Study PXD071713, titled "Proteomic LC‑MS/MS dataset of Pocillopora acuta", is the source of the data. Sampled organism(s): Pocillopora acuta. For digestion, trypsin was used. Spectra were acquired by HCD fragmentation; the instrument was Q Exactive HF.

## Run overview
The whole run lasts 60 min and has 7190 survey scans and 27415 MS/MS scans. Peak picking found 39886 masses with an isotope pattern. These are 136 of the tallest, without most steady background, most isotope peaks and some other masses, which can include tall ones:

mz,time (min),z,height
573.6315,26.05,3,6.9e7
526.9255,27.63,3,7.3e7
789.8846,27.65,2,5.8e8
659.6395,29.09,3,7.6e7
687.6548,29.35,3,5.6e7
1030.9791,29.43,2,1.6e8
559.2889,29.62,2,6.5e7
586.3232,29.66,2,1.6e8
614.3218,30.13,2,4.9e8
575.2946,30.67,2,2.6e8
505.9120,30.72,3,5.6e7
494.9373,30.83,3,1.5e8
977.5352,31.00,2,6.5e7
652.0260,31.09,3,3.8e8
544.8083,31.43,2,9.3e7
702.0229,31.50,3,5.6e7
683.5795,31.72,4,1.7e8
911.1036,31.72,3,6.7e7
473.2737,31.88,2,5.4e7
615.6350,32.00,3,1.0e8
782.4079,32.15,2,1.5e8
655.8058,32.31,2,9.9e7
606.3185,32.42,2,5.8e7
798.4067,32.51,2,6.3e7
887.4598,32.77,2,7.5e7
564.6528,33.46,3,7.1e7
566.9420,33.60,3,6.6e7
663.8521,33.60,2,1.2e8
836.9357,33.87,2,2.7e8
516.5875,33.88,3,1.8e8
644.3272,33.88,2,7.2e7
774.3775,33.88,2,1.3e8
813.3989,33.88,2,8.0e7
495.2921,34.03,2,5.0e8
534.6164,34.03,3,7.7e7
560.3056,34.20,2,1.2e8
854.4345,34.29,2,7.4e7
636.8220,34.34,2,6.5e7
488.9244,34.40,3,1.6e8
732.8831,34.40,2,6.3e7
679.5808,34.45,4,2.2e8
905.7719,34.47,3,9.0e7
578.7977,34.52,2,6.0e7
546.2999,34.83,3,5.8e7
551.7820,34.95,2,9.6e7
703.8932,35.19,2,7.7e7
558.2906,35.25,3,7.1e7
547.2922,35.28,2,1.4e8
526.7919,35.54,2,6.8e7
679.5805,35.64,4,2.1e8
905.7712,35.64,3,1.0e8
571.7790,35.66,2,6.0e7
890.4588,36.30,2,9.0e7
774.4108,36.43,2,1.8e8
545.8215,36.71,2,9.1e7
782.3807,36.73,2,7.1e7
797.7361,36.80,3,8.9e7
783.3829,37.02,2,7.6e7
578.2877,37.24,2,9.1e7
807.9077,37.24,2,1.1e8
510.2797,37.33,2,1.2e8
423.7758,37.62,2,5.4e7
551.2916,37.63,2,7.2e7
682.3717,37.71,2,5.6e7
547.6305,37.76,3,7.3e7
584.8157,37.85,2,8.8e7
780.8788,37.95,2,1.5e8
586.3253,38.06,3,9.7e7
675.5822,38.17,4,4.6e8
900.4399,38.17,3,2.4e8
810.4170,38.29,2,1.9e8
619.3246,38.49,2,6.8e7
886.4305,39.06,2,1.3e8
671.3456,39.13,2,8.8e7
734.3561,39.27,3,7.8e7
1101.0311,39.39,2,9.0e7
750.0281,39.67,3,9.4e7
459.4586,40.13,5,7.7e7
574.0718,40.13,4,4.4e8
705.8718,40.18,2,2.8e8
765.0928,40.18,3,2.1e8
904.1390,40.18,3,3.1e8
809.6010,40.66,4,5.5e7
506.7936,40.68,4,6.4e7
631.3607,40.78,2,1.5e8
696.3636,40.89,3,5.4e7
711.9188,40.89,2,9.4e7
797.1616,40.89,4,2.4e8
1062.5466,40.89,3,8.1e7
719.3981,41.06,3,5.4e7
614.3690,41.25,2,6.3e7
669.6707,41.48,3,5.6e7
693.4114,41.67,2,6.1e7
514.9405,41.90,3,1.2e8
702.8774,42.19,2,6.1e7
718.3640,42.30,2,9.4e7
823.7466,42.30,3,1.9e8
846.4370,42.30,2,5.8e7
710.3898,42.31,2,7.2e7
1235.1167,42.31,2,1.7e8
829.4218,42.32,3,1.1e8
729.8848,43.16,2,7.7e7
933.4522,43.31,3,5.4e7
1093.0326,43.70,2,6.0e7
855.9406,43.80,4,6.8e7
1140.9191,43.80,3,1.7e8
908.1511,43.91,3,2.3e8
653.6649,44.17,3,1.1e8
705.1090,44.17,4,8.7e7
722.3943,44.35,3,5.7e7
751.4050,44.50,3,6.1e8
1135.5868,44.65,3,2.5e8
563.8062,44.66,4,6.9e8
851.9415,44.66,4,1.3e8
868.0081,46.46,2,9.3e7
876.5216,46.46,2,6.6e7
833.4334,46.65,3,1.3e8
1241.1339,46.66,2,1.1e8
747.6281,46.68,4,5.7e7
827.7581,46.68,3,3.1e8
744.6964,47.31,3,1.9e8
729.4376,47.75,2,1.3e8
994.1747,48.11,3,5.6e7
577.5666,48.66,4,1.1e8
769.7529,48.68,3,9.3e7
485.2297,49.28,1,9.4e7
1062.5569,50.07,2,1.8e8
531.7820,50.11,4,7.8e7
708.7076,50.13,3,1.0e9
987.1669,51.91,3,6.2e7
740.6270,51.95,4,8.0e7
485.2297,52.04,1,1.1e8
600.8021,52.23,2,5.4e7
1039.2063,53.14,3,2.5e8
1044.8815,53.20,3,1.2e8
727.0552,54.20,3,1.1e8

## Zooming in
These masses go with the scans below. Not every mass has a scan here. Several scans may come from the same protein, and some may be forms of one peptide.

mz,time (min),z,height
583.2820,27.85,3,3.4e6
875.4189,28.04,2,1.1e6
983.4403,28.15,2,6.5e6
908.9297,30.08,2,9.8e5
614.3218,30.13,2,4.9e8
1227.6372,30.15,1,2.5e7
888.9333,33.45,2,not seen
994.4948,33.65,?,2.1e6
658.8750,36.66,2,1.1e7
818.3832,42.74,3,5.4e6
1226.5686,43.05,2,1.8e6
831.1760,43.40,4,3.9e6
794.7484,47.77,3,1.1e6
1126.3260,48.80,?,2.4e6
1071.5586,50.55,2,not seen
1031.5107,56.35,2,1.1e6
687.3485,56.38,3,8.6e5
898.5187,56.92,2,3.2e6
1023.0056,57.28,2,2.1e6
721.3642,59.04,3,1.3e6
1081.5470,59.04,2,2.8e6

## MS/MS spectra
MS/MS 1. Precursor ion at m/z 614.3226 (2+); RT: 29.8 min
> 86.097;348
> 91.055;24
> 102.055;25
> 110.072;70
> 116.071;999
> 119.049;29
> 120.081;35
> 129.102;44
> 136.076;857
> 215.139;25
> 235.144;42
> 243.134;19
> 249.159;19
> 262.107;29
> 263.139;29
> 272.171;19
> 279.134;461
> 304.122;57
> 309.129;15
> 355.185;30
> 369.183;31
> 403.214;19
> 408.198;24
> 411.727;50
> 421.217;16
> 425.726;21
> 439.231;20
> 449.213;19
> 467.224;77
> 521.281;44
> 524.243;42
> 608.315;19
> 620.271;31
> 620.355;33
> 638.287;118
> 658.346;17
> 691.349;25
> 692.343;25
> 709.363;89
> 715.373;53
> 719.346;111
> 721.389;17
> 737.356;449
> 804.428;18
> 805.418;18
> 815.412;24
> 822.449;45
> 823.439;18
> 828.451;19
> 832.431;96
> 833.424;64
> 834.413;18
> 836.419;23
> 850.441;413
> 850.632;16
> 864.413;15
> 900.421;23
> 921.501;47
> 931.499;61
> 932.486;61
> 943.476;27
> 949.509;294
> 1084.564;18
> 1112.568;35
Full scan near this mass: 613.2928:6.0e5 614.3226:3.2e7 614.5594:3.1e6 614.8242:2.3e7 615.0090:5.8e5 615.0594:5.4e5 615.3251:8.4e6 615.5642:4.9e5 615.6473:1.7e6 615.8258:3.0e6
Fragment annotation: 116.071 [y1 +P]; 279.134 [y2 +Y]; 467.224 [b4]; 524.243 [b5 +G]; 638.287 [b6 +N]; 737.356 [b7 +V]; 369.183 [b7 2+]; 850.441 [b8 +I]; 425.726 [b8 2+]; 949.509 [b9 +V]; 1112.568 [b10 +Y]; 449.213 [b4-H2O]; 620.271 [b6-H2O]; 719.346 [b7-H2O]; 832.431 [b8-H2O]; 833.424 [b8-NH3]; 931.499 [b9-H2O]; 932.486 [b9-NH3]; 102.055 [a1]; 439.231 [a4]; 709.363 [a7]; 822.449 [a8]; 235.144 [internal-VY-CO]; 263.139 [internal-VY]; 309.129 [internal-HGN]; 408.198 [internal-HGNV]; 86.097 [imm. L/I]; 110.072 [imm. H]; 136.076 [imm. Y]
Ranking:
#1 ESLHGNVIVYP, 0.99
From: Pentraxin family member (pdam_00017274, A0A3M6TF94, Pocillopora damicornis)

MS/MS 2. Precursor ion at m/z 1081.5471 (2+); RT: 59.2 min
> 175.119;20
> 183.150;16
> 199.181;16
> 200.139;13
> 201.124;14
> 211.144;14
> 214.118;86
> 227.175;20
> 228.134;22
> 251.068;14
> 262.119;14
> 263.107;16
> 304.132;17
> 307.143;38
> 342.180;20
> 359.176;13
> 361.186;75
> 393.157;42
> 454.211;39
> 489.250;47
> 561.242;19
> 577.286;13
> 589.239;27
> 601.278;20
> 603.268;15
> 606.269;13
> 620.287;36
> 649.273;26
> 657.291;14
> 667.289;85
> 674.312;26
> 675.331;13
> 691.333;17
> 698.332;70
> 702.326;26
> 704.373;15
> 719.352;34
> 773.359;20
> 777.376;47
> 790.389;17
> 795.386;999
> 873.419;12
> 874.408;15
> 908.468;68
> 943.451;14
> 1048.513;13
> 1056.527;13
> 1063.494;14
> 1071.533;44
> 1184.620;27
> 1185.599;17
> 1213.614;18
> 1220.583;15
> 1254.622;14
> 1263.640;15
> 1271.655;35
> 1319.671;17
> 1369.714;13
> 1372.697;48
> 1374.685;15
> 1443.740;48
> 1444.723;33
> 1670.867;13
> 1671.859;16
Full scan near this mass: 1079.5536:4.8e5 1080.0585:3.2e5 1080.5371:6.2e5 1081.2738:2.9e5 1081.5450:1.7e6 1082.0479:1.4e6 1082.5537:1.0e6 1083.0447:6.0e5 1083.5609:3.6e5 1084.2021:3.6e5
Fragment annotation: 307.143 [y2 +C[Carbamidomethyl]K]; 454.211 [y3 +F]; 601.278 [y4 +F]; 698.332 [y5 +P]; 1271.655 [y10]; 1372.697 [y11 +T]; 1443.740 [y12 +A]; 1670.867 [y14 +NL]; 214.118 [b2 +VN]; 361.186 [b3 +F]; 606.269 [b5 +MN]; 719.352 [b6 +L]; 790.389 [b7 +A]; 1254.622 [y10-NH3]; 589.239 [b5-NH3]; 702.326 [b6-NH3]; 773.359 [b7-NH3]; 873.419 [b8-H2O]; 874.408 [b8-NH3]; 359.176 [internal-MNL]; 393.157 [internal-NFM]; 1671.859 [y14 M+1]
Ranking:
#1 VNFMNLATALYIP[Oxidation]PFFC[Carbamidomethyl]K, 0.60
#2 VNFM[Oxidation]NLATALYIPPFFC[Carbamidomethyl]K, 0.15
These differ only in where the modification sits.

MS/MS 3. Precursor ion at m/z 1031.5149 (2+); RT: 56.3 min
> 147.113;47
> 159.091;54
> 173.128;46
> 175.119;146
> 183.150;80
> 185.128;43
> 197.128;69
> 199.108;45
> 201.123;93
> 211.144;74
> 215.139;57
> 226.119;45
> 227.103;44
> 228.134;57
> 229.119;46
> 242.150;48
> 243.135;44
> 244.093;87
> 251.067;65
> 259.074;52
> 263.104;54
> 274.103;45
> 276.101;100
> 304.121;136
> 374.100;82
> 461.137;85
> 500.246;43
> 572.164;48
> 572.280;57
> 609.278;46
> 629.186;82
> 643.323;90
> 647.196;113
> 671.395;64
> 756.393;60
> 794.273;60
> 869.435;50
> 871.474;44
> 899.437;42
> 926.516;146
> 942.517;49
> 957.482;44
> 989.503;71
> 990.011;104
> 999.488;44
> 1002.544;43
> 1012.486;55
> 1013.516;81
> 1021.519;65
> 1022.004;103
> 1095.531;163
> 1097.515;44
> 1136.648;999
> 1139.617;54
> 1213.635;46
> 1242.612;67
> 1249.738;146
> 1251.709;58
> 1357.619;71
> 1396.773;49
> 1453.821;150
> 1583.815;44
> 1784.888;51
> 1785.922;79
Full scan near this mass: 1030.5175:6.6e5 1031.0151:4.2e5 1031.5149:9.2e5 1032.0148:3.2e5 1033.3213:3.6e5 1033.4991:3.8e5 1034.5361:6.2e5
Fragment annotation: 175.119 [y1 +R]; 572.280 [y4 +SFY]; 643.323 [y5 +A]; 756.393 [y6 +I]; 926.516 [y8 +GL]; 1136.648 [y10 +PI]; 1249.738 [y11 +I]; 1396.773 [y12 +F]; 1453.821 [y13 +G]; 1784.888 [y16 +DSE]; 276.101 [b2 +QM[Oxidation]]; 957.482 [y17-H2O 2+]; 259.074 [b2-NH3]; 374.100 [b3-NH3]; 461.137 [b4-NH3]; 647.196 [b6-NH3]; 794.273 [b7-NH3]; 1021.519 [precursor-H2O 2+]; 1022.004 [precursor-NH3 2+]; 183.150 [internal-IP-CO]; 185.128 [internal-IA]; 211.144 [internal-IP]; 274.103 [internal-SEG]
Ranking:
#1 QM[Oxidation]DSEGFIPIGLIASFYR selected as M+2, 0.98
From: HTH La-type RNA-binding domain-containing protein (pdam_00012560, A0A3M6TTZ9, Pocillopora damicornis)

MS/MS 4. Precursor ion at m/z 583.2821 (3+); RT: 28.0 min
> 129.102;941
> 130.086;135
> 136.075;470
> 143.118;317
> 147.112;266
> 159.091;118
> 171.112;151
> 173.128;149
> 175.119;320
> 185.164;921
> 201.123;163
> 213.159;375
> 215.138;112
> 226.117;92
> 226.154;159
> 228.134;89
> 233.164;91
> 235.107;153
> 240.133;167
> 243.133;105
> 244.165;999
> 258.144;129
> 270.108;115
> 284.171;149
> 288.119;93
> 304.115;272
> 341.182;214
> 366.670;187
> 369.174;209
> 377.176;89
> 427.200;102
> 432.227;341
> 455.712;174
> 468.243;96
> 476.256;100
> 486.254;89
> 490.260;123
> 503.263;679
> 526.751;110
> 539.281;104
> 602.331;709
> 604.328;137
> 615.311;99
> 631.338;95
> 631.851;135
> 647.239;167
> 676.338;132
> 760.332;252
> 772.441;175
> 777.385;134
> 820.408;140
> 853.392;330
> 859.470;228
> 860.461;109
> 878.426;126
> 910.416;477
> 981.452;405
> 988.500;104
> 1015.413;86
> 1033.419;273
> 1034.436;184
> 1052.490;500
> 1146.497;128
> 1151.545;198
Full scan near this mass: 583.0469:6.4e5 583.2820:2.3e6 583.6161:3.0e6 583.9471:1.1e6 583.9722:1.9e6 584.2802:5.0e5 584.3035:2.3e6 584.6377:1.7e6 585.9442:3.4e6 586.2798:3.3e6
Fragment annotation: 147.112 [y1 +K]; 244.165 [y2 +P]; 432.227 [y4 +GM]; 503.263 [y5 +A]; 602.331 [y6 +V]; 772.441 [y8 +GI]; 859.470 [y9 +S]; 988.500 [y10 +E]; 647.239 [b6]; 760.332 [b7 +I]; 1033.419 [b10 +ESG]; 1146.497 [b11 +I]; 129.102 [y1-H2O]; 130.086 [y1-NH3]; 226.154 [y2-H2O]; 486.254 [y10-NH3 2+]; 1015.413 [b10-H2O]; 228.134 [internal-VAG]; 240.133 [internal-SGI-H2O]; 258.144 [internal-SGI]
Ranking:
#1 GKDEC[Carbamidomethyl]GIESGIVAGMPK, 0.99
From: Peptidase C1A papain C-terminal domain-containing protein (pdam_00014169, A0A3M6TN42, Pocillopora damicornis)
Likely interfering peptide: VLEGTVVAAGPGNWDHK (3+), giving 213.159 [b2]; 284.171 [y2]; 853.392 [y7]; 910.416 [y8]; 981.452 [y9]; 1052.490 [y10]

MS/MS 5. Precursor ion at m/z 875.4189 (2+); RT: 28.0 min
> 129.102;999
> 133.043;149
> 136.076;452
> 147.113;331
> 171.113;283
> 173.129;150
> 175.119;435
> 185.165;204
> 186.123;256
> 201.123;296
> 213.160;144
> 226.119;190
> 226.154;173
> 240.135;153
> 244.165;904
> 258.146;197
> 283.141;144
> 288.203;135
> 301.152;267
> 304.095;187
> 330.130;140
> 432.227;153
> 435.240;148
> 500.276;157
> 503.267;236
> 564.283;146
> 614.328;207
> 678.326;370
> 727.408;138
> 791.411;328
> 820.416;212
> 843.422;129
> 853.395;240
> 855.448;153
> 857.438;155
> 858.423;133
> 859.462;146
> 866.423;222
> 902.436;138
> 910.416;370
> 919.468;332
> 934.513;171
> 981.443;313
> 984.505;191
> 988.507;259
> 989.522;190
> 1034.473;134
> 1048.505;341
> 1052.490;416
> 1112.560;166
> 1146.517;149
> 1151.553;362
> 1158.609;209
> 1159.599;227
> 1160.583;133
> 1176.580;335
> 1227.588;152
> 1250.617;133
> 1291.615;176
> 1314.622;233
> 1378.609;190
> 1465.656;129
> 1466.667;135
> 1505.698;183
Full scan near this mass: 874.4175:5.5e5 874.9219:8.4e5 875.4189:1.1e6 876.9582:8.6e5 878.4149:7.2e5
Fragment annotation: 147.113 [y1 +K]; 244.165 [y2 +P]; 432.227 [y4 +GM]; 503.267 [y5 +A]; 859.462 [y9]; 988.507 [y10 +E]; 1158.609 [y12 +GI]; 186.123 [b2 +GK]; 301.152 [b3 +D]; 1146.517 [b11]; 129.102 [y1-H2O]; 226.154 [y2-H2O]; 283.141 [b3-H2O]; 1227.588 [b12-H2O]; 678.326 [b14-H2O 2+]; 240.135 [internal-SGI-H2O]; 258.146 [internal-SGI]; 133.043 [imm. C(cam)]
Ranking:
#1 GKDEC[Carbamidomethyl]GIESGIVAGMPK selected as M+2, 0.99
From: Peptidase C1A papain C-terminal domain-containing protein (pdam_00014169, A0A3M6TN42, Pocillopora damicornis)

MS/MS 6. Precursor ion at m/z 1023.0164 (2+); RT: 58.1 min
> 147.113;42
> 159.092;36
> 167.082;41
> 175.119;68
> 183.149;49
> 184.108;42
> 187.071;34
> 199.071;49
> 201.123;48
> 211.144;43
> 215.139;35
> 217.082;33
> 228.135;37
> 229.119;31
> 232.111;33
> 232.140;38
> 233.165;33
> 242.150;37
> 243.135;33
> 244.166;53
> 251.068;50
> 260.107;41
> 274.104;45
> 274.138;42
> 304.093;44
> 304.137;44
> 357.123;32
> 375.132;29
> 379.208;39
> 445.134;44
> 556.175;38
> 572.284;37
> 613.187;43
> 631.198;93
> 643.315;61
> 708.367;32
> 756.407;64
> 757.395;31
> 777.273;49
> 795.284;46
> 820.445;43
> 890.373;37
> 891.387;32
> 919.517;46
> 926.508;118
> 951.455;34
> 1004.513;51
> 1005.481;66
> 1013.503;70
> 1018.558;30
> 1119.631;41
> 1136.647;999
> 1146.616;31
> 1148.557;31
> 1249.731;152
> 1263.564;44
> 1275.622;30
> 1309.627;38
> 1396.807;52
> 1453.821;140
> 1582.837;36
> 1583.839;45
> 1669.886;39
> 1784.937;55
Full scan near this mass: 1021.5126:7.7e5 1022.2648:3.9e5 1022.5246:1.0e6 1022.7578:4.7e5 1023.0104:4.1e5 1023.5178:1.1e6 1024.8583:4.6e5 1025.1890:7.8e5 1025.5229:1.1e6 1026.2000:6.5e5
Fragment annotation: 175.119 [y1 +R]; 572.284 [y4 +SFY]; 643.315 [y5 +A]; 756.407 [y6 +I]; 926.508 [y8 +GL]; 1136.647 [y10 +PI]; 1249.731 [y11 +I]; 1396.807 [y12 +F]; 1453.821 [y13 +G]; 1582.837 [y14 +E]; 1669.886 [y15 +S]; 1784.937 [y16 +D]; 260.107 [b2 +QM]; 375.132 [b3 +D]; 795.284 [b7]; 1119.631 [y10-NH3]; 357.123 [b3-H2O]; 445.134 [b4-NH3]; 631.198 [b6-NH3]; 777.273 [b7-H2O]; 890.373 [b8-H2O]; 232.111 [a2]; 1013.503 [precursor-H2O 2+]; 183.149 [internal-IP-CO]; 187.071 [internal-EG]; 199.071 [internal-SE-H2O]; 211.144 [internal-IP]; 217.082 [internal-SE]; 274.104 [internal-SEG]; 1583.839 [y14 M+1]
Ranking:
#1 QMDSEGFIPIGLIASFYR selected as M+1, 0.99
From: HTH La-type RNA-binding domain-containing protein (pdam_00012560, A0A3M6TTZ9, Pocillopora damicornis)

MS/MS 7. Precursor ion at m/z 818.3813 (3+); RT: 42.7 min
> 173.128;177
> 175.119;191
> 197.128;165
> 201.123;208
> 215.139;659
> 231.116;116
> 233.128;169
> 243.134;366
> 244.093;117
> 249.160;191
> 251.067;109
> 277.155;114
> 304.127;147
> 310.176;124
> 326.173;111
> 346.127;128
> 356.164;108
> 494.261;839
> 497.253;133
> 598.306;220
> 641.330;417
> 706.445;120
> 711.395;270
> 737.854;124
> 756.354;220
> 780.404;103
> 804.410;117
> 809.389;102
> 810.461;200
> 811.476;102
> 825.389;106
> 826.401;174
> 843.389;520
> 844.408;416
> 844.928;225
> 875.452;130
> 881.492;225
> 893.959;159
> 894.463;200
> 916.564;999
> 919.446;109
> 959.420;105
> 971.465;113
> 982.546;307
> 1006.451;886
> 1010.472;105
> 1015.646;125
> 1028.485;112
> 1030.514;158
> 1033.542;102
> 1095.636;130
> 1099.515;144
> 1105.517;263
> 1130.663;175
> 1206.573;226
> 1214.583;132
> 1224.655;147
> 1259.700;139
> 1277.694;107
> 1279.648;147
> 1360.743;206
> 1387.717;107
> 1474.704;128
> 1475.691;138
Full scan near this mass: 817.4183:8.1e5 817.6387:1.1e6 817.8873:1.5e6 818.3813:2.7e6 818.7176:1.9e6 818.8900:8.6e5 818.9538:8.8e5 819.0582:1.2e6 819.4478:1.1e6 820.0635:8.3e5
Fragment annotation: 310.176 [y2 +YK]; 494.261 [y4 +PS]; 641.330 [y5 +F]; 756.354 [y6 +D]; 843.389 [y7 +S]; 1006.451 [y8 +Y]; 1105.517 [y9 +V]; 1206.573 [y10 +T]; 243.134 [b2 +EI]; 971.465 [b9]; 1028.485 [b10 +G]; 1099.515 [b11 +A]; 356.164 [b3-H2O]; 825.389 [b8-NH3]; 1010.472 [b10-H2O]; 215.139 [a2]; 326.173 [internal-PVE]
Ranking:
#1 EIMTNGPVEGAFTVYSDFPSYK selected as M+1, 0.90
#2 EIMTN[Deamidated]GPVEGAFTVYSDFPSYK, 0.05
A deamidated peptide is hard to tell from a heavier isotope of the unmodified one.
From: Peptidase C1A papain C-terminal domain-containing protein (pdam_00014169, A0A3M6TN42, Pocillopora damicornis)

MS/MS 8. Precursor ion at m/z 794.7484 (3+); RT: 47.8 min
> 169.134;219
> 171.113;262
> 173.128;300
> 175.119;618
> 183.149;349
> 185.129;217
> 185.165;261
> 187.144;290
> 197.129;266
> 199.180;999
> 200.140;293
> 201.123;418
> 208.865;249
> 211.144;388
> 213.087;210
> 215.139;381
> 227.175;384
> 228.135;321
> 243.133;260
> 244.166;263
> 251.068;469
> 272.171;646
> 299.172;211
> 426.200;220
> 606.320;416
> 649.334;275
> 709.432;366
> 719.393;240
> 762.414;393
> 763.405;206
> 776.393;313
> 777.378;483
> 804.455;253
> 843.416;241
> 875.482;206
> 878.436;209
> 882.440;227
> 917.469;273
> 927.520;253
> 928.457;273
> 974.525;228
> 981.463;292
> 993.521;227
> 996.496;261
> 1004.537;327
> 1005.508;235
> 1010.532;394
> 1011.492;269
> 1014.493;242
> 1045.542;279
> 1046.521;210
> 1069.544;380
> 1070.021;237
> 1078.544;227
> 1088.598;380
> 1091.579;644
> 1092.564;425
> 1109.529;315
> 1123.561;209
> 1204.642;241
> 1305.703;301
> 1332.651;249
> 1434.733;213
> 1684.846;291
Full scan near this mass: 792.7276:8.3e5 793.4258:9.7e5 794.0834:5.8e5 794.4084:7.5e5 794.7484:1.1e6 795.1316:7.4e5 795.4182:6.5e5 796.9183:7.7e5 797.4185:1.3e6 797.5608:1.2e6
Fragment annotation: 649.334 [y5]; 762.414 [y6 +L]; 1004.537 [y8 +EI]; 1091.579 [y9 +S]; 1204.642 [y10 +L]; 1305.703 [y11 +T]; 1434.733 [y12 +E]; 1684.846 [y14 +SY]; 227.175 [b2 +II]; 1005.508 [y18-NH3 2+]; 199.180 [a2]; 299.172 [internal-IQG]
Ranking:
#1 IIQGDGISYETLSEILENMKK selected as M+1, 0.90
From: Nicotinamide phosphoribosyltransferase (pdam_00010113, A0A3M6V2T8, Pocillopora damicornis)

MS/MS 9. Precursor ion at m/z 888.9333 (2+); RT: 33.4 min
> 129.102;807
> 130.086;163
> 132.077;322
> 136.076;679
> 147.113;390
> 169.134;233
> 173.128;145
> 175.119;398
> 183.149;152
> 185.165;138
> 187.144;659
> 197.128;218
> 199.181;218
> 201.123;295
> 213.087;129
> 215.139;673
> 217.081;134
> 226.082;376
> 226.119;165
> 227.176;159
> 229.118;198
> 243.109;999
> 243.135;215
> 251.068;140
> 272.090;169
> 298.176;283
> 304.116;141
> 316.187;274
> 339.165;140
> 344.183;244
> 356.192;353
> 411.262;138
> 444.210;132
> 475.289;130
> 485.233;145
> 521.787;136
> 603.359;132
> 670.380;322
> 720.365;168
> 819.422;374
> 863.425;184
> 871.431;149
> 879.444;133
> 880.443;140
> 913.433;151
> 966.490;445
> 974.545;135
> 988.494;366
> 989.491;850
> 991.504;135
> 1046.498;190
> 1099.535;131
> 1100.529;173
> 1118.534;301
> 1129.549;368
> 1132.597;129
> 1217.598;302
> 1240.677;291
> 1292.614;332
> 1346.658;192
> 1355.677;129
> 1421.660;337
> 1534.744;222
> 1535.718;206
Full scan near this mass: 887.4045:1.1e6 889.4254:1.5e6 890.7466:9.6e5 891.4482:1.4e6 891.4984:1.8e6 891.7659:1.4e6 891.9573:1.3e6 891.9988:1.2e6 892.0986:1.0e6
Fragment annotation: 147.113 [y1 +K]; 475.289 [y4 +NLT]; 819.422 [y7 +SEQ]; 966.490 [y8 +F]; 1129.549 [y9 +Y]; 1292.614 [y10 +Y]; 1421.660 [y11 +E]; 1534.744 [y12 +I]; 243.109 [b2 +NQ]; 356.192 [b3 +I]; 485.233 [b4 +E]; 129.102 [y1-H2O]; 130.086 [y1-NH3]; 226.082 [b2-NH3]; 339.165 [b3-NH3]; 136.076 [imm. Y]
Ranking:
#1 NQIEYYFSEQNLTK, 0.90
From: HTH La-type RNA-binding domain-containing protein (pdam_00012560, A0A3M6TTZ9, Pocillopora damicornis)

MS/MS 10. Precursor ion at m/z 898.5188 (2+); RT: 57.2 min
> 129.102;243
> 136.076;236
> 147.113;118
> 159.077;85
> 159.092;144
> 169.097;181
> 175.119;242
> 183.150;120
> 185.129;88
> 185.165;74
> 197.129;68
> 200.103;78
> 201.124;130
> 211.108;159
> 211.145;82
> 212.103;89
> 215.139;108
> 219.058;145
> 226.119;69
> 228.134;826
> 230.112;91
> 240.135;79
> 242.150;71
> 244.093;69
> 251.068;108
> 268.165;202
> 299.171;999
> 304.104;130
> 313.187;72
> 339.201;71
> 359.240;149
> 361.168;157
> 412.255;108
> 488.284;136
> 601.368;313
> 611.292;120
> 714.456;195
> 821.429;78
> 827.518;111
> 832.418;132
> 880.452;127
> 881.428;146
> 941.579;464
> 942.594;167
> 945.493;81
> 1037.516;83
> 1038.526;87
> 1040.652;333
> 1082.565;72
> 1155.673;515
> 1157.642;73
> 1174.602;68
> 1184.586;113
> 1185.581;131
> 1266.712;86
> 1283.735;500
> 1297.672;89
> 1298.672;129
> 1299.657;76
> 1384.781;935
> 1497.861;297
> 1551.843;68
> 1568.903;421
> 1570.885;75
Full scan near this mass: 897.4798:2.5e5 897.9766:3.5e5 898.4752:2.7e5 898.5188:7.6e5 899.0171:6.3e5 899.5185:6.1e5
Fragment annotation: 175.119 [y1 +R]; 359.240 [y3 +AL]; 488.284 [y4 +E]; 601.368 [y5 +L]; 714.456 [y6 +I]; 941.579 [y8 +NL]; 1040.652 [y9 +V]; 1155.673 [y10 +D]; 1283.735 [y11 +Q]; 1384.781 [y12 +T]; 1497.861 [y13 +L]; 1568.903 [y14 +A]; 228.134 [b2 +VQ]; 299.171 [b3 +A]; 412.255 [b4 +L]; 1266.712 [y11-NH3]; 211.108 [b2-NH3]; 185.129 [internal-AL]; 197.129 [internal-LT-H2O]; 200.103 [internal-QA]; 212.103 [internal-TQ-H2O]; 215.139 [internal-LT]; 230.112 [internal-TQ]; 244.093 [internal-QD]; 313.187 [internal-QAL]
Ranking:
#1 VQALTQDVNLILEALR, 0.99
From: HTH La-type RNA-binding domain-containing protein (pdam_00012560, A0A3M6TTZ9, Pocillopora damicornis)

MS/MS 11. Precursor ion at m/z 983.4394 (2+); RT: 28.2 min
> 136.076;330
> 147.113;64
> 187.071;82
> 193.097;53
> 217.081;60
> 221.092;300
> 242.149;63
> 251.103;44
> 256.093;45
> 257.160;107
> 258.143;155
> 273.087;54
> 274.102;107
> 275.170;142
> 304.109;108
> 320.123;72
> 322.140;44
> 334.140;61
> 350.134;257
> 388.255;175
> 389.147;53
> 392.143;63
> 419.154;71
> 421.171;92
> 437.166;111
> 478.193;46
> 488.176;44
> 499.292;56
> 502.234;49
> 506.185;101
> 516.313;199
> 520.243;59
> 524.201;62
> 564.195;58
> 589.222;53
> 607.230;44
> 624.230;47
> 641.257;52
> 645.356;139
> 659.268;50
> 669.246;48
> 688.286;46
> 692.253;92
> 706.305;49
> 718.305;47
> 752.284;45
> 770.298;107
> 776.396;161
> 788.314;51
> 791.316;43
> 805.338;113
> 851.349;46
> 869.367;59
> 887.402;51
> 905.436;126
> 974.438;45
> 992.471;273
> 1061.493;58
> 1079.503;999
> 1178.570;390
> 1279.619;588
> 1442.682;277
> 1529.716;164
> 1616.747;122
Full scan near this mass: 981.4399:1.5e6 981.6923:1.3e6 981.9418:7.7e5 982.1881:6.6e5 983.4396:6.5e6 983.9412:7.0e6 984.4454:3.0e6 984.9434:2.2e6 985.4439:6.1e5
Fragment annotation: 147.113 [y1 +K]; 275.170 [y2 +Q]; 388.255 [y3 +I]; 516.313 [y4 +Q]; 645.356 [y5 +E]; 776.396 [y6 +M]; 905.436 [y7 +E]; 992.471 [y8 +S]; 1079.503 [y9 +S]; 1178.570 [y10 +V]; 1279.619 [y11 +T]; 1442.682 [y12 +Y]; 1529.716 [y13 +S]; 1616.747 [y14 +S]; 221.092 [b2 +YG]; 350.134 [b3 +E]; 437.166 [b4 +S]; 524.201 [b5 +S]; 788.314 [b7 +YT]; 257.160 [y2-H2O]; 258.143 [y2-NH3]; 1061.493 [y9-H2O]; 419.154 [b4-H2O]; 506.185 [b5-H2O]; 669.246 [b6-H2O]; 770.298 [b7-H2O]; 869.367 [b8-H2O]; 193.097 [a2]; 322.140 [a3]; 974.438 [precursor-H2O 2+]; 187.071 [internal-GE]; 217.081 [internal-ES]; 242.149 [internal-QI]; 251.103 [internal-SY]; 256.093 [internal-GES-H2O]; 274.102 [internal-GES]; 389.147 [internal-MEQ]; 502.234 [internal-MEQI]; 136.076 [imm. Y]
Ranking:
#1 YGESSYTVSSEMEQIQK, 0.99
From: Peptidase C1A papain C-terminal domain-containing protein (pdam_00014169, A0A3M6TN42, Pocillopora damicornis)

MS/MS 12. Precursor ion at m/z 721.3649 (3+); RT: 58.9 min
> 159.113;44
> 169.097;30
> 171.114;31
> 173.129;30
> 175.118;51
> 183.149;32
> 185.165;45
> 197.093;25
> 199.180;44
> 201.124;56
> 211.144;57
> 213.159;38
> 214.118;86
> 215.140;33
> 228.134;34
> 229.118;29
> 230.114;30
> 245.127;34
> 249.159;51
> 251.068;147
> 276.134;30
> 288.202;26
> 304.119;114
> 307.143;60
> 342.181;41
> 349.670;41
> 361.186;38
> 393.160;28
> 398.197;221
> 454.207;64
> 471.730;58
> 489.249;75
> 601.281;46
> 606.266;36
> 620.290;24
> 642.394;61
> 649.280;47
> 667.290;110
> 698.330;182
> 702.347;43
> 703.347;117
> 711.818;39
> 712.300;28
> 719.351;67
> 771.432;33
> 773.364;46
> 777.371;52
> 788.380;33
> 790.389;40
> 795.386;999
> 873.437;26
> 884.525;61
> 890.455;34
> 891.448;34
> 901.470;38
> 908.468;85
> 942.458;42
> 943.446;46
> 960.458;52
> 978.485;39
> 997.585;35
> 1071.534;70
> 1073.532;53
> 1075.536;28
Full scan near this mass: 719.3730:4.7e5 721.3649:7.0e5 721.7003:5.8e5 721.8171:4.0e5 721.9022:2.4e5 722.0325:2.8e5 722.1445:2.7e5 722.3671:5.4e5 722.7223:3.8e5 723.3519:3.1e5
Fragment annotation: 307.143 [y2 +C[Carbamidomethyl]K]; 454.207 [y3 +F]; 601.281 [y4 +F]; 698.330 [y5 +P]; 349.670 [y5 2+]; 795.386 [y6 +P]; 398.197 [y6 2+]; 908.468 [y7 +I]; 1071.534 [y8 +Y]; 214.118 [b2 +VN]; 361.186 [b3 +F]; 891.448 [y7-NH3]; 197.093 [b2-NH3]; 788.380 [b7-H2O]; 960.458 [b9-H2O]; 183.149 [internal-IP-CO]; 211.144 [internal-IP]; 228.134 [internal-NL]; 245.127 [internal-PF]; 342.181 [internal-PPF]; 489.249 [internal-PPFF]; 649.280 [internal-PPFFC[Carbamidomethyl]]
Ranking:
#1 VNFM[Oxidation]NLATALYIPPFFC[Carbamidomethyl]K, 0.75

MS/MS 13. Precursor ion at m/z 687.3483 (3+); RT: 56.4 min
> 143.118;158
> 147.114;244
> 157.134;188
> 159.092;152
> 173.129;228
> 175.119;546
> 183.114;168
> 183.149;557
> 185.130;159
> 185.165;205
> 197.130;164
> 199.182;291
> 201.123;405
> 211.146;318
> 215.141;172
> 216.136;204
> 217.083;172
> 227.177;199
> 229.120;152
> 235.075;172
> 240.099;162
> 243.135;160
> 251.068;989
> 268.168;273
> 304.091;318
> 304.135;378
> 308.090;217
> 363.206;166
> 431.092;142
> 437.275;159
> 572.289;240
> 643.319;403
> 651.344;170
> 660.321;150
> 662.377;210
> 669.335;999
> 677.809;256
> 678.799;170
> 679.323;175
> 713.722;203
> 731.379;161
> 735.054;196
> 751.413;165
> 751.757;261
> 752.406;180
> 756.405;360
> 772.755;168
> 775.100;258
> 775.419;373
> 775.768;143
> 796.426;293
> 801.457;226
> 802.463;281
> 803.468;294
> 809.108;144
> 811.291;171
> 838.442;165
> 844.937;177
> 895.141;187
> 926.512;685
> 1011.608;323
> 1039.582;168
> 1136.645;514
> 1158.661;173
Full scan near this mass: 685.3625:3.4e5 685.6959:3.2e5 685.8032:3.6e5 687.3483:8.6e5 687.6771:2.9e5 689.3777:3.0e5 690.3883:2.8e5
Fragment annotation: 175.119 [y1 +R]; 572.289 [y4 +SFY]; 643.319 [y5 +A]; 756.405 [y6 +I]; 926.512 [y8 +GL]; 1039.582 [y9 +I]; 1136.645 [y10 +P]; 811.291 [b7]
Ranking:
#1 QM[Oxidation]DSEGFIPIGLIASFYR, 0.90
From: HTH La-type RNA-binding domain-containing protein (pdam_00012560, A0A3M6TTZ9, Pocillopora damicornis)

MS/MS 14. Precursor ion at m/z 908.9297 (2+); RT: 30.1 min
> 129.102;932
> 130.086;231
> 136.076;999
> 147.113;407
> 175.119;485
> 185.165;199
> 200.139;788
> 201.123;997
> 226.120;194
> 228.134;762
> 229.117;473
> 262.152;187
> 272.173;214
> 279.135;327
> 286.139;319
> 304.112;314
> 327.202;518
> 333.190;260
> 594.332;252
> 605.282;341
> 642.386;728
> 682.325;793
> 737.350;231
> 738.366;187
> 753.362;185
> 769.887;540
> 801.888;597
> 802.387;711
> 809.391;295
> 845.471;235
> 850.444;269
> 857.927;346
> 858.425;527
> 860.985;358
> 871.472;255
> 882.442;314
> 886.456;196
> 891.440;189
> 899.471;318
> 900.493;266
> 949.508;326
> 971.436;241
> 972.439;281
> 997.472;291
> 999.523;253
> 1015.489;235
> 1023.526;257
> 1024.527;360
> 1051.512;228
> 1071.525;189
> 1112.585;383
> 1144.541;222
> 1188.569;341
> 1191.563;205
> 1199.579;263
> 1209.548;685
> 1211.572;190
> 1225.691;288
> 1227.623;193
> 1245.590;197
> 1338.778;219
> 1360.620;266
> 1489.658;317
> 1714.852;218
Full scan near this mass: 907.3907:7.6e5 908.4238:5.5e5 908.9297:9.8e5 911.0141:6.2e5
Fragment annotation: 147.113 [y1 +K]; 642.386 [y6]; 886.456 [y8 +ED]; 1015.489 [y9 +E]; 1144.541 [y10 +E]; 1245.590 [y11 +T]; 1360.620 [y12 +D]; 1489.658 [y13 +E]; 228.134 [b2 +NL]; 327.202 [b3 +V]; 129.102 [y1-H2O]; 130.086 [y1-NH3]; 997.472 [y9-H2O]; 200.139 [a2]
Ranking:
#1 NLVEDTEEEDPALDVK selected as M+1, 0.99
From: Cleavage and polyadenylation specificity factor subunit 2 (PMEA_00028634, A0AAU9W4J9, Pocillopora meandrina)

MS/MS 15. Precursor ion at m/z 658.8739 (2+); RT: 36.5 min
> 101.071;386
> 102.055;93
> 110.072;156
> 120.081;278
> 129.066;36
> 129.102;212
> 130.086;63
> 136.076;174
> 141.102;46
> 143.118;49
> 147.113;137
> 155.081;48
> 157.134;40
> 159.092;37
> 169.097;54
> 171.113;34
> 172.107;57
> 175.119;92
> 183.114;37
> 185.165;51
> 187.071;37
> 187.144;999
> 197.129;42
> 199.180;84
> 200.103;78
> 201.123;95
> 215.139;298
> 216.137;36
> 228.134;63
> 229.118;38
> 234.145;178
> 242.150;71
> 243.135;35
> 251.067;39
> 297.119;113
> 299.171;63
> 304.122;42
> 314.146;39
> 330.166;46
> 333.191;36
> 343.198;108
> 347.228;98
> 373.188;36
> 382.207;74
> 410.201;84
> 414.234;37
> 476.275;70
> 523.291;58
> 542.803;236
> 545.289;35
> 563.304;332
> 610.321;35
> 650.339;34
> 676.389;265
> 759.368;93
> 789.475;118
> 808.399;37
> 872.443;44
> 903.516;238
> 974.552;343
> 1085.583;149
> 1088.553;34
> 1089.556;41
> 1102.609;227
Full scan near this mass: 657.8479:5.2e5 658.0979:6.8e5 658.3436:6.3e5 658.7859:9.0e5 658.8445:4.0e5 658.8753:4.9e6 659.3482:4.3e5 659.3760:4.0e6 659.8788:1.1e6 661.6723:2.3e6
Fragment annotation: 147.113 [y1 +K]; 234.145 [y2 +S]; 347.228 [y3 +I]; 476.275 [y4 +E]; 563.304 [y5 +S]; 676.389 [y6 +L]; 789.475 [y7 +L]; 903.516 [y8 +N]; 974.552 [y9 +A]; 1102.609 [y10 +Q]; 215.139 [b2 +TL]; 343.198 [b3 +Q]; 414.234 [b4 +A]; 129.102 [y1-H2O]; 130.086 [y1-NH3]; 216.137 [y2-H2O]; 545.289 [y5-H2O]; 1085.583 [y10-NH3]; 542.803 [y10-H2O 2+]; 197.129 [b2-H2O]; 187.144 [a2]; 172.107 [internal-QA-CO]; 183.114 [internal-LS-H2O]; 200.103 [internal-QA]; 201.123 [internal-LS]; 228.134 [internal-NL]; 242.150 [internal-LQ]; 243.135 [internal-EI]; 299.171 [internal-ANL]; 314.146 [internal-QAN]; 330.166 [internal-LSE]; 101.071 [imm. Q]; 102.055 [imm. E]
Ranking:
#1 TLQANLLSEISK, 0.99
From: Titin (PMEA_00004489, A0AAU9Y4J0, Pocillopora meandrina)

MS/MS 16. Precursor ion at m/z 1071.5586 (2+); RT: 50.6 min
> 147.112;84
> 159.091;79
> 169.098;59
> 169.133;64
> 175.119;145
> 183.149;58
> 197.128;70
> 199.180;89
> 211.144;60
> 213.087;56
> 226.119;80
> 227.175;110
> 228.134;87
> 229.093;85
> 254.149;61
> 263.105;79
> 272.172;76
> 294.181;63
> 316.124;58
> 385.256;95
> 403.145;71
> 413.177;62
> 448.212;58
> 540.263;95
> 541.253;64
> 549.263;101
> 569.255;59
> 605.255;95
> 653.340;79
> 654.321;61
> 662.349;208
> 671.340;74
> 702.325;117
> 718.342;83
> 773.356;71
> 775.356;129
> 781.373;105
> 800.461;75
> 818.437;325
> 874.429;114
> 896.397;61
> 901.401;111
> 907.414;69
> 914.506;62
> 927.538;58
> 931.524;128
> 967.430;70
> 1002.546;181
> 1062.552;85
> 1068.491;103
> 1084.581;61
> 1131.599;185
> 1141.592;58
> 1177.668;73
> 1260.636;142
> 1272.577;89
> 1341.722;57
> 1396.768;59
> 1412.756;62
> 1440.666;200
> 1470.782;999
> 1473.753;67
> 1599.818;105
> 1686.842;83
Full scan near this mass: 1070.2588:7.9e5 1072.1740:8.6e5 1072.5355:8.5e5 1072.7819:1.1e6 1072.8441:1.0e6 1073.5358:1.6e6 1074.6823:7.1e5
Fragment annotation: none
Ranking: no reliable match

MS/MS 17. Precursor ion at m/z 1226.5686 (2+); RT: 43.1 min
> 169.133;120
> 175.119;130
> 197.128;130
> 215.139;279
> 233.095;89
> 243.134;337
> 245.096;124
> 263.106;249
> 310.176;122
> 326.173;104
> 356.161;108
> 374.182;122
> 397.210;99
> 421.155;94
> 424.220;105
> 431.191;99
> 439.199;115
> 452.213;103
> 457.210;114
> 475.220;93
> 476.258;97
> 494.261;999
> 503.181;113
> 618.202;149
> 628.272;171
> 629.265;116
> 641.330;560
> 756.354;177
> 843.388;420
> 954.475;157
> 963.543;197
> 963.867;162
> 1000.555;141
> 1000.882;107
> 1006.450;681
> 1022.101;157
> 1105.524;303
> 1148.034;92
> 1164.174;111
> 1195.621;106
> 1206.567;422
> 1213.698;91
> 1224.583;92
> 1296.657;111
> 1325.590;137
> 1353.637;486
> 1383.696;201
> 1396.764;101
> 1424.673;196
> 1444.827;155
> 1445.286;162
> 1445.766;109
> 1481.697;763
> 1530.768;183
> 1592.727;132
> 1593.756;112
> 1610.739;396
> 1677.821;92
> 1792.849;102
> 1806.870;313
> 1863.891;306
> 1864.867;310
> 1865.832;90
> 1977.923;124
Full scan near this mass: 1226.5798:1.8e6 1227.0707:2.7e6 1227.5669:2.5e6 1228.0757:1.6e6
Fragment annotation: 310.176 [y2 +YK]; 397.210 [y3 +S]; 494.261 [y4 +P]; 641.330 [y5 +F]; 756.354 [y6 +D]; 843.388 [y7 +S]; 1006.450 [y8 +Y]; 1105.524 [y9 +V]; 1206.567 [y10 +T]; 1353.637 [y11 +F]; 1424.673 [y12 +A]; 1481.697 [y13 +G]; 1610.739 [y14 +E]; 1806.870 [y16 +PV]; 1863.891 [y17 +G]; 1977.923 [y18 +N]; 243.134 [b2 +EI]; 475.220 [b4 +MT]; 356.161 [b3-H2O]; 457.210 [b4-H2O]; 628.272 [b6-H2O]; 629.265 [b6-NH3]; 1592.727 [b15-NH3]; 215.139 [a2]; 169.133 [internal-PV-CO]; 197.128 [internal-PV]; 233.095 [internal-MT]; 326.173 [internal-PVE]
Ranking:
#1 EIMTNGPVEGAFTVYSDFPSYK, 0.99
From: Peptidase C1A papain C-terminal domain-containing protein (pdam_00014169, A0A3M6TN42, Pocillopora damicornis)

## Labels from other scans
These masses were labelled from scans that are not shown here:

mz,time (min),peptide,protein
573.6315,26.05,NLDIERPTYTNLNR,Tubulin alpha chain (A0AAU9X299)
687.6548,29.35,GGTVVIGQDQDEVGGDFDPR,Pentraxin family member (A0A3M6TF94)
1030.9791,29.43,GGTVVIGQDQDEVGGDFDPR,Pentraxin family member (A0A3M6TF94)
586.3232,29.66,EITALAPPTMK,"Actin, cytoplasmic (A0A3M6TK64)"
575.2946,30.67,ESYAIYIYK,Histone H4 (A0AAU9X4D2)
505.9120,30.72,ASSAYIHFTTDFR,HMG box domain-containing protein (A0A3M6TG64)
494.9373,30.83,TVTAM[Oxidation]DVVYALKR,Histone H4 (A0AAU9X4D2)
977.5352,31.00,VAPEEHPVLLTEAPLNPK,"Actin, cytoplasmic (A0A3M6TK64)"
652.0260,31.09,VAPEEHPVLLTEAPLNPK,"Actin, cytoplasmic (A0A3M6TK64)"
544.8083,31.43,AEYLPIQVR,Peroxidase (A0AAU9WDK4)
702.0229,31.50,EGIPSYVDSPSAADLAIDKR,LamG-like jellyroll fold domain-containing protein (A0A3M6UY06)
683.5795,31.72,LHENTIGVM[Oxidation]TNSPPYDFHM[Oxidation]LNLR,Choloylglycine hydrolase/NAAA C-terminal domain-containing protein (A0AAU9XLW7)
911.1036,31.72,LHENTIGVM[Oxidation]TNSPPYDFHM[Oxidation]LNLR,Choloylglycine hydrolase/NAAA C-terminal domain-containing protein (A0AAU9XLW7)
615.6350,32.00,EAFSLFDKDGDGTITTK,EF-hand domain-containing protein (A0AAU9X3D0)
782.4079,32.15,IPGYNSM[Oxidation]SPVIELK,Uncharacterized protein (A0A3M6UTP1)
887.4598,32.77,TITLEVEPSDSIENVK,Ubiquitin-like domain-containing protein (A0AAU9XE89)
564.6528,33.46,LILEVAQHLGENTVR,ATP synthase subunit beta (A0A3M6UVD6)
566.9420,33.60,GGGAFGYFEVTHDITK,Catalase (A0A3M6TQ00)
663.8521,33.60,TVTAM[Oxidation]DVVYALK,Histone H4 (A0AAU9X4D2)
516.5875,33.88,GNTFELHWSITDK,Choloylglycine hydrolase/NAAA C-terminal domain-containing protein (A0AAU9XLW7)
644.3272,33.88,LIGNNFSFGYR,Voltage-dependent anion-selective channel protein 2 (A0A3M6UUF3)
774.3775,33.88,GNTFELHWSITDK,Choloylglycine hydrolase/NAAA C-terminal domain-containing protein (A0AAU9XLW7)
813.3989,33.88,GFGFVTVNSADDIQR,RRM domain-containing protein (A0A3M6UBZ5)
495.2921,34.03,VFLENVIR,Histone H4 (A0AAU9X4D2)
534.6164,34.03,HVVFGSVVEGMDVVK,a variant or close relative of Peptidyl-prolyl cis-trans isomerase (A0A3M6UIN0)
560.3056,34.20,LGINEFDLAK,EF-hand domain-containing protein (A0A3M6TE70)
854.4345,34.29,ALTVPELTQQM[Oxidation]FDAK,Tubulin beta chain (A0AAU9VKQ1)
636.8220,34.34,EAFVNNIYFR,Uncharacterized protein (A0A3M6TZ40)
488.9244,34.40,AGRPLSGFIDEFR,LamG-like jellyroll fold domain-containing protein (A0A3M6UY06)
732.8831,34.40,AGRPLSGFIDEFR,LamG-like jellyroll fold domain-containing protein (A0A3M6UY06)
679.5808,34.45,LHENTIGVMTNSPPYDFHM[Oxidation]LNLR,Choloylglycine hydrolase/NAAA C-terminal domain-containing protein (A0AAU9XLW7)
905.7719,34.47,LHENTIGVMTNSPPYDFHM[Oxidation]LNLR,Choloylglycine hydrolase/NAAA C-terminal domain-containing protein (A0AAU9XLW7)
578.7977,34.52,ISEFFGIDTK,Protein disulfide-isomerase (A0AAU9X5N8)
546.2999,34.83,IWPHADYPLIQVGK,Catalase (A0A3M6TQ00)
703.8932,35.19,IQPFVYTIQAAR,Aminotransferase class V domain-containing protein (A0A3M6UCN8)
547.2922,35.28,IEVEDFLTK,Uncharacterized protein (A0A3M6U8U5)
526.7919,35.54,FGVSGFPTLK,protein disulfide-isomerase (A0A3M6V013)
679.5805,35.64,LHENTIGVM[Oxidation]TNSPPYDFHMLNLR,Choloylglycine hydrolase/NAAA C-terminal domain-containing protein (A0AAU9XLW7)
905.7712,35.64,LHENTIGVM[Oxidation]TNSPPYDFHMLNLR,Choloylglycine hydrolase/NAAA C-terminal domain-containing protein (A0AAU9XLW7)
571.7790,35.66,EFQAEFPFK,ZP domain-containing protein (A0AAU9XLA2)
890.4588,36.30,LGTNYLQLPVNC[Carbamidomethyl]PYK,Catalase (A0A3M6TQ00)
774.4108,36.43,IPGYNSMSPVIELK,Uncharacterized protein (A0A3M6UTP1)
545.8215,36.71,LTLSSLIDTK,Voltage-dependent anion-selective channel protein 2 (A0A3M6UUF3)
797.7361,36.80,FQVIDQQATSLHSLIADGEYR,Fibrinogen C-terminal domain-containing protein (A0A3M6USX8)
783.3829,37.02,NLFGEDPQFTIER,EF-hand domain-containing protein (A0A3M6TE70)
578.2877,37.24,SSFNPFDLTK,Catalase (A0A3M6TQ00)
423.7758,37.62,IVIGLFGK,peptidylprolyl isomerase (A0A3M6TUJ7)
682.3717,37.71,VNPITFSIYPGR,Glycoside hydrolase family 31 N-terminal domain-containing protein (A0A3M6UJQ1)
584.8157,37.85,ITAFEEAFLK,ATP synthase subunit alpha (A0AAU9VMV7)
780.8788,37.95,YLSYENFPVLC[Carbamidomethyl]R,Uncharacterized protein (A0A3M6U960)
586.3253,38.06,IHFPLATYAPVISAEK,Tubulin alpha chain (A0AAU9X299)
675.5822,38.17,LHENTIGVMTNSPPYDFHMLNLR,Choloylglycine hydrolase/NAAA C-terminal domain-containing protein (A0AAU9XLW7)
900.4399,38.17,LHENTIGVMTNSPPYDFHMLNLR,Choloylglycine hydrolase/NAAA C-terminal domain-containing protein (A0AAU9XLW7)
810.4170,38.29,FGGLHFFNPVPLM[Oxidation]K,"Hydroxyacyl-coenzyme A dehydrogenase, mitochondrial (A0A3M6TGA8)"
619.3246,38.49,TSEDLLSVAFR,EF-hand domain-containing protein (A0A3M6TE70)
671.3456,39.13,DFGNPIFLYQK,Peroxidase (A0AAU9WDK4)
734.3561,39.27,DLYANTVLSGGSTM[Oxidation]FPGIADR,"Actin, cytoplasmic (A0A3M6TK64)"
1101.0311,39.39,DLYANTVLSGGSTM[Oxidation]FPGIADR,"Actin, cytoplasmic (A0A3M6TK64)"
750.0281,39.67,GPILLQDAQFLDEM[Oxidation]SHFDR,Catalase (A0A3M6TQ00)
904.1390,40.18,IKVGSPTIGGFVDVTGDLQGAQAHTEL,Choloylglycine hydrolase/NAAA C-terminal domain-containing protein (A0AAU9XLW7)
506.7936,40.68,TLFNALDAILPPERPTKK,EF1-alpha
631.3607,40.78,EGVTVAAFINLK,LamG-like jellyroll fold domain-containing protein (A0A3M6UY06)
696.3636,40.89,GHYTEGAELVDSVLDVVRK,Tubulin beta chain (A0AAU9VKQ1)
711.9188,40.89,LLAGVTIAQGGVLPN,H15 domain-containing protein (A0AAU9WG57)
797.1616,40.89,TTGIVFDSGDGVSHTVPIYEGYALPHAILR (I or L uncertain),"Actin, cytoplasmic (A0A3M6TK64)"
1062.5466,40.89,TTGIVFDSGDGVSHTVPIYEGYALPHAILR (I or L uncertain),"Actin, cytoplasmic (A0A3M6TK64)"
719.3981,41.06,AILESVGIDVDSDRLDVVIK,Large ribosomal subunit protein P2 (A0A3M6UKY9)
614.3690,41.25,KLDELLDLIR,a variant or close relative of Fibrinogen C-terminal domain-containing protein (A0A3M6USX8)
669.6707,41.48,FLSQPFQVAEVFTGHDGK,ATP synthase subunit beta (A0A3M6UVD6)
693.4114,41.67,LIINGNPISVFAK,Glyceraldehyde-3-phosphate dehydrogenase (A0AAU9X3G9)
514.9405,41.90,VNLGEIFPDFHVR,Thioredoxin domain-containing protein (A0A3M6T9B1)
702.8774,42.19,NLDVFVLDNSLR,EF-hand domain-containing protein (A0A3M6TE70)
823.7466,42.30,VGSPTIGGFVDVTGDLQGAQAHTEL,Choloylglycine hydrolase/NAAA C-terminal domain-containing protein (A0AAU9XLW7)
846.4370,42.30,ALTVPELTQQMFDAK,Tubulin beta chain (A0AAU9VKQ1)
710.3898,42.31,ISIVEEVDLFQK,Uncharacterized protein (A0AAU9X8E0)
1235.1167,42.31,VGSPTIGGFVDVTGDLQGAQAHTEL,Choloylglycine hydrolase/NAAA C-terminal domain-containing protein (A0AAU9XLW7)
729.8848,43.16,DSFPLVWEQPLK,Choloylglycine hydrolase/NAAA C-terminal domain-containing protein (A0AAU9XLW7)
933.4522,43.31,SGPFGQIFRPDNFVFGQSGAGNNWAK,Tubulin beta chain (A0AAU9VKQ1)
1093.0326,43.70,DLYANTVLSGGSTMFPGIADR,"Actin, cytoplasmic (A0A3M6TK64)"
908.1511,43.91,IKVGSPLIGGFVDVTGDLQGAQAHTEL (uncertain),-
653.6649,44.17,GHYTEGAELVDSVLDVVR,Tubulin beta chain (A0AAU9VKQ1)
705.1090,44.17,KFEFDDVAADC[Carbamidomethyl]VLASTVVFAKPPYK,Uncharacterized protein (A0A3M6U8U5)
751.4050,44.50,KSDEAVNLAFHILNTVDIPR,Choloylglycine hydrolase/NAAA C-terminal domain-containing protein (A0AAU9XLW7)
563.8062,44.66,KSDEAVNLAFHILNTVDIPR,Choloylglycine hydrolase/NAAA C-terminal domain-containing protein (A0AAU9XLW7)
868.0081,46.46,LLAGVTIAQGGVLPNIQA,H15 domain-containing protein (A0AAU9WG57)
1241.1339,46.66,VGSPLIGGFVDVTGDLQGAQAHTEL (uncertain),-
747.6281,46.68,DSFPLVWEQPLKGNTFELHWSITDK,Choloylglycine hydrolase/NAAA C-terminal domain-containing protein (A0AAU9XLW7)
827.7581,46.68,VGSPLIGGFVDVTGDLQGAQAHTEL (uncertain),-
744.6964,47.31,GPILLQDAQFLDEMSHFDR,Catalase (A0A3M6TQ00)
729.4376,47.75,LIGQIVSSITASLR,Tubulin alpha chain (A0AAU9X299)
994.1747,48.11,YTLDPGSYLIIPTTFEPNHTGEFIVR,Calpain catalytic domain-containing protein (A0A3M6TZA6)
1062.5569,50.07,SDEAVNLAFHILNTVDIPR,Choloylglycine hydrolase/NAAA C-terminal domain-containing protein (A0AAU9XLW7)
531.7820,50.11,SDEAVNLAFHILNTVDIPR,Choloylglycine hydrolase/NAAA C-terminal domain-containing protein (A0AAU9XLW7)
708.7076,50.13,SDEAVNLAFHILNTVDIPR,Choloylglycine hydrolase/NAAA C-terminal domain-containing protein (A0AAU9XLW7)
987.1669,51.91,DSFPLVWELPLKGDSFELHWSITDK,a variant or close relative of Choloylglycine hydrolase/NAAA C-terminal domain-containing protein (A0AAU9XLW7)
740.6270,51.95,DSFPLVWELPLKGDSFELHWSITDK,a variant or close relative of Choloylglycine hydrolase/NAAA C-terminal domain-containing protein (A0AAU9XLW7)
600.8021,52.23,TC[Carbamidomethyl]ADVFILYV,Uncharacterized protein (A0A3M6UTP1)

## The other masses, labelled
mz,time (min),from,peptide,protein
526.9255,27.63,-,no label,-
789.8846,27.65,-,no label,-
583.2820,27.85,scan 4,GKDEC[Carbamidomethyl]GIESGIVAGMPK,Peptidase C1A papain C-terminal domain-containing protein (A0A3M6TN42)
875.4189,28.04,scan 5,GKDEC[Carbamidomethyl]GIESGIVAGMPK selected as M+2,Peptidase C1A papain C-terminal domain-containing protein (A0A3M6TN42)
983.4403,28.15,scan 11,YGESSYTVSSEMEQIQK,Peptidase C1A papain C-terminal domain-containing protein (A0A3M6TN42)
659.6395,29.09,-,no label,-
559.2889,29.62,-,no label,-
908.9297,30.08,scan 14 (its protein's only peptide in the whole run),NLVEDTEEEDPALDVK selected as M+1,Cleavage and polyadenylation specificity factor subunit 2 (A0AAU9W4J9) (rests on one peptide)
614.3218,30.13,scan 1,ESLHGNVIVYP,Pentraxin family member (A0A3M6TF94)
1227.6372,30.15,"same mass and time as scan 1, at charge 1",ESLHGNVIVYP,Pentraxin family member (A0A3M6TF94)
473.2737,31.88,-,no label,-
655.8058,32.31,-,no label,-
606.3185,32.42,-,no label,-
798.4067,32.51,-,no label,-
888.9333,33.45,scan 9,NQIEYYFSEQNLTK,HTH La-type RNA-binding domain-containing protein (A0A3M6TTZ9)
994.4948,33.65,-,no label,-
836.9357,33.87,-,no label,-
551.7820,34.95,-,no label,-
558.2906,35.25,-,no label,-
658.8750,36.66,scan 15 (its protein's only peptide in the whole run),TLQANLLSEISK,Titin (A0AAU9Y4J0) (rests on one peptide)
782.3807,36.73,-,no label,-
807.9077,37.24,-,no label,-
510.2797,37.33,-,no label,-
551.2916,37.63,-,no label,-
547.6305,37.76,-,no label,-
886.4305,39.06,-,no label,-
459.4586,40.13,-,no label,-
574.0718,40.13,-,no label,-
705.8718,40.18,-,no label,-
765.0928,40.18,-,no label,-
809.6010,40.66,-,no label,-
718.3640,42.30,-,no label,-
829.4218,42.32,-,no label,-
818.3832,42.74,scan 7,EIMTNGPVEGAFTVYSDFPSYK selected as M+1,Peptidase C1A papain C-terminal domain-containing protein (A0A3M6TN42)
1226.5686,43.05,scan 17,EIMTNGPVEGAFTVYSDFPSYK,Peptidase C1A papain C-terminal domain-containing protein (A0A3M6TN42)
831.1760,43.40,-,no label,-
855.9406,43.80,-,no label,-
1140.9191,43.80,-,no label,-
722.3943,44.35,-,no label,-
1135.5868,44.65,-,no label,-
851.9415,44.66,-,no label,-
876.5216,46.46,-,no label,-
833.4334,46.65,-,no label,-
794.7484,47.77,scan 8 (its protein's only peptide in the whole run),IIQGDGISYETLSEILENMKK selected as M+1,Nicotinamide phosphoribosyltransferase (A0A3M6V2T8) (rests on one peptide)
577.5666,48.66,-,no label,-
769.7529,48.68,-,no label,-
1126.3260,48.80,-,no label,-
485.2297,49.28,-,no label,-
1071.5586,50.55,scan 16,no label,-
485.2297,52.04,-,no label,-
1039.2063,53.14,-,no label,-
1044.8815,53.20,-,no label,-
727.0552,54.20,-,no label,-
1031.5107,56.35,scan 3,QM[Oxidation]DSEGFIPIGLIASFYR selected as M+2,HTH La-type RNA-binding domain-containing protein (A0A3M6TTZ9)
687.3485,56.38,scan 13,QM[Oxidation]DSEGFIPIGLIASFYR,HTH La-type RNA-binding domain-containing protein (A0A3M6TTZ9)
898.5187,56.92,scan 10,VQALTQDVNLILEALR,HTH La-type RNA-binding domain-containing protein (A0A3M6TTZ9)
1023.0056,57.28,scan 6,QMDSEGFIPIGLIASFYR selected as M+1,HTH La-type RNA-binding domain-containing protein (A0A3M6TTZ9)
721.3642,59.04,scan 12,VNFM[Oxidation]NLATALYIPPFFC[Carbamidomethyl]K (uncertain),-
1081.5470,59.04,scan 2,VNFMNLATALYIP[Oxidation]PFFC[Carbamidomethyl]K (uncertain),-

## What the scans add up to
- Scans 3, 6, 9, 10 and 13: 3 peptides of HTH La-type RNA-binding domain-containing protein (pdam_00012560, A0A3M6TTZ9, Pocillopora damicornis). These scans cover residues 322-335 and 342-375 of its 1088 residues.
- Scans 4, 5, 7, 11 and 17: 3 peptides of Peptidase C1A papain C-terminal domain-containing protein (pdam_00014169, A0A3M6TN42, Pocillopora damicornis). These scans cover residues 204-242 and 251-267 of its 278 residues.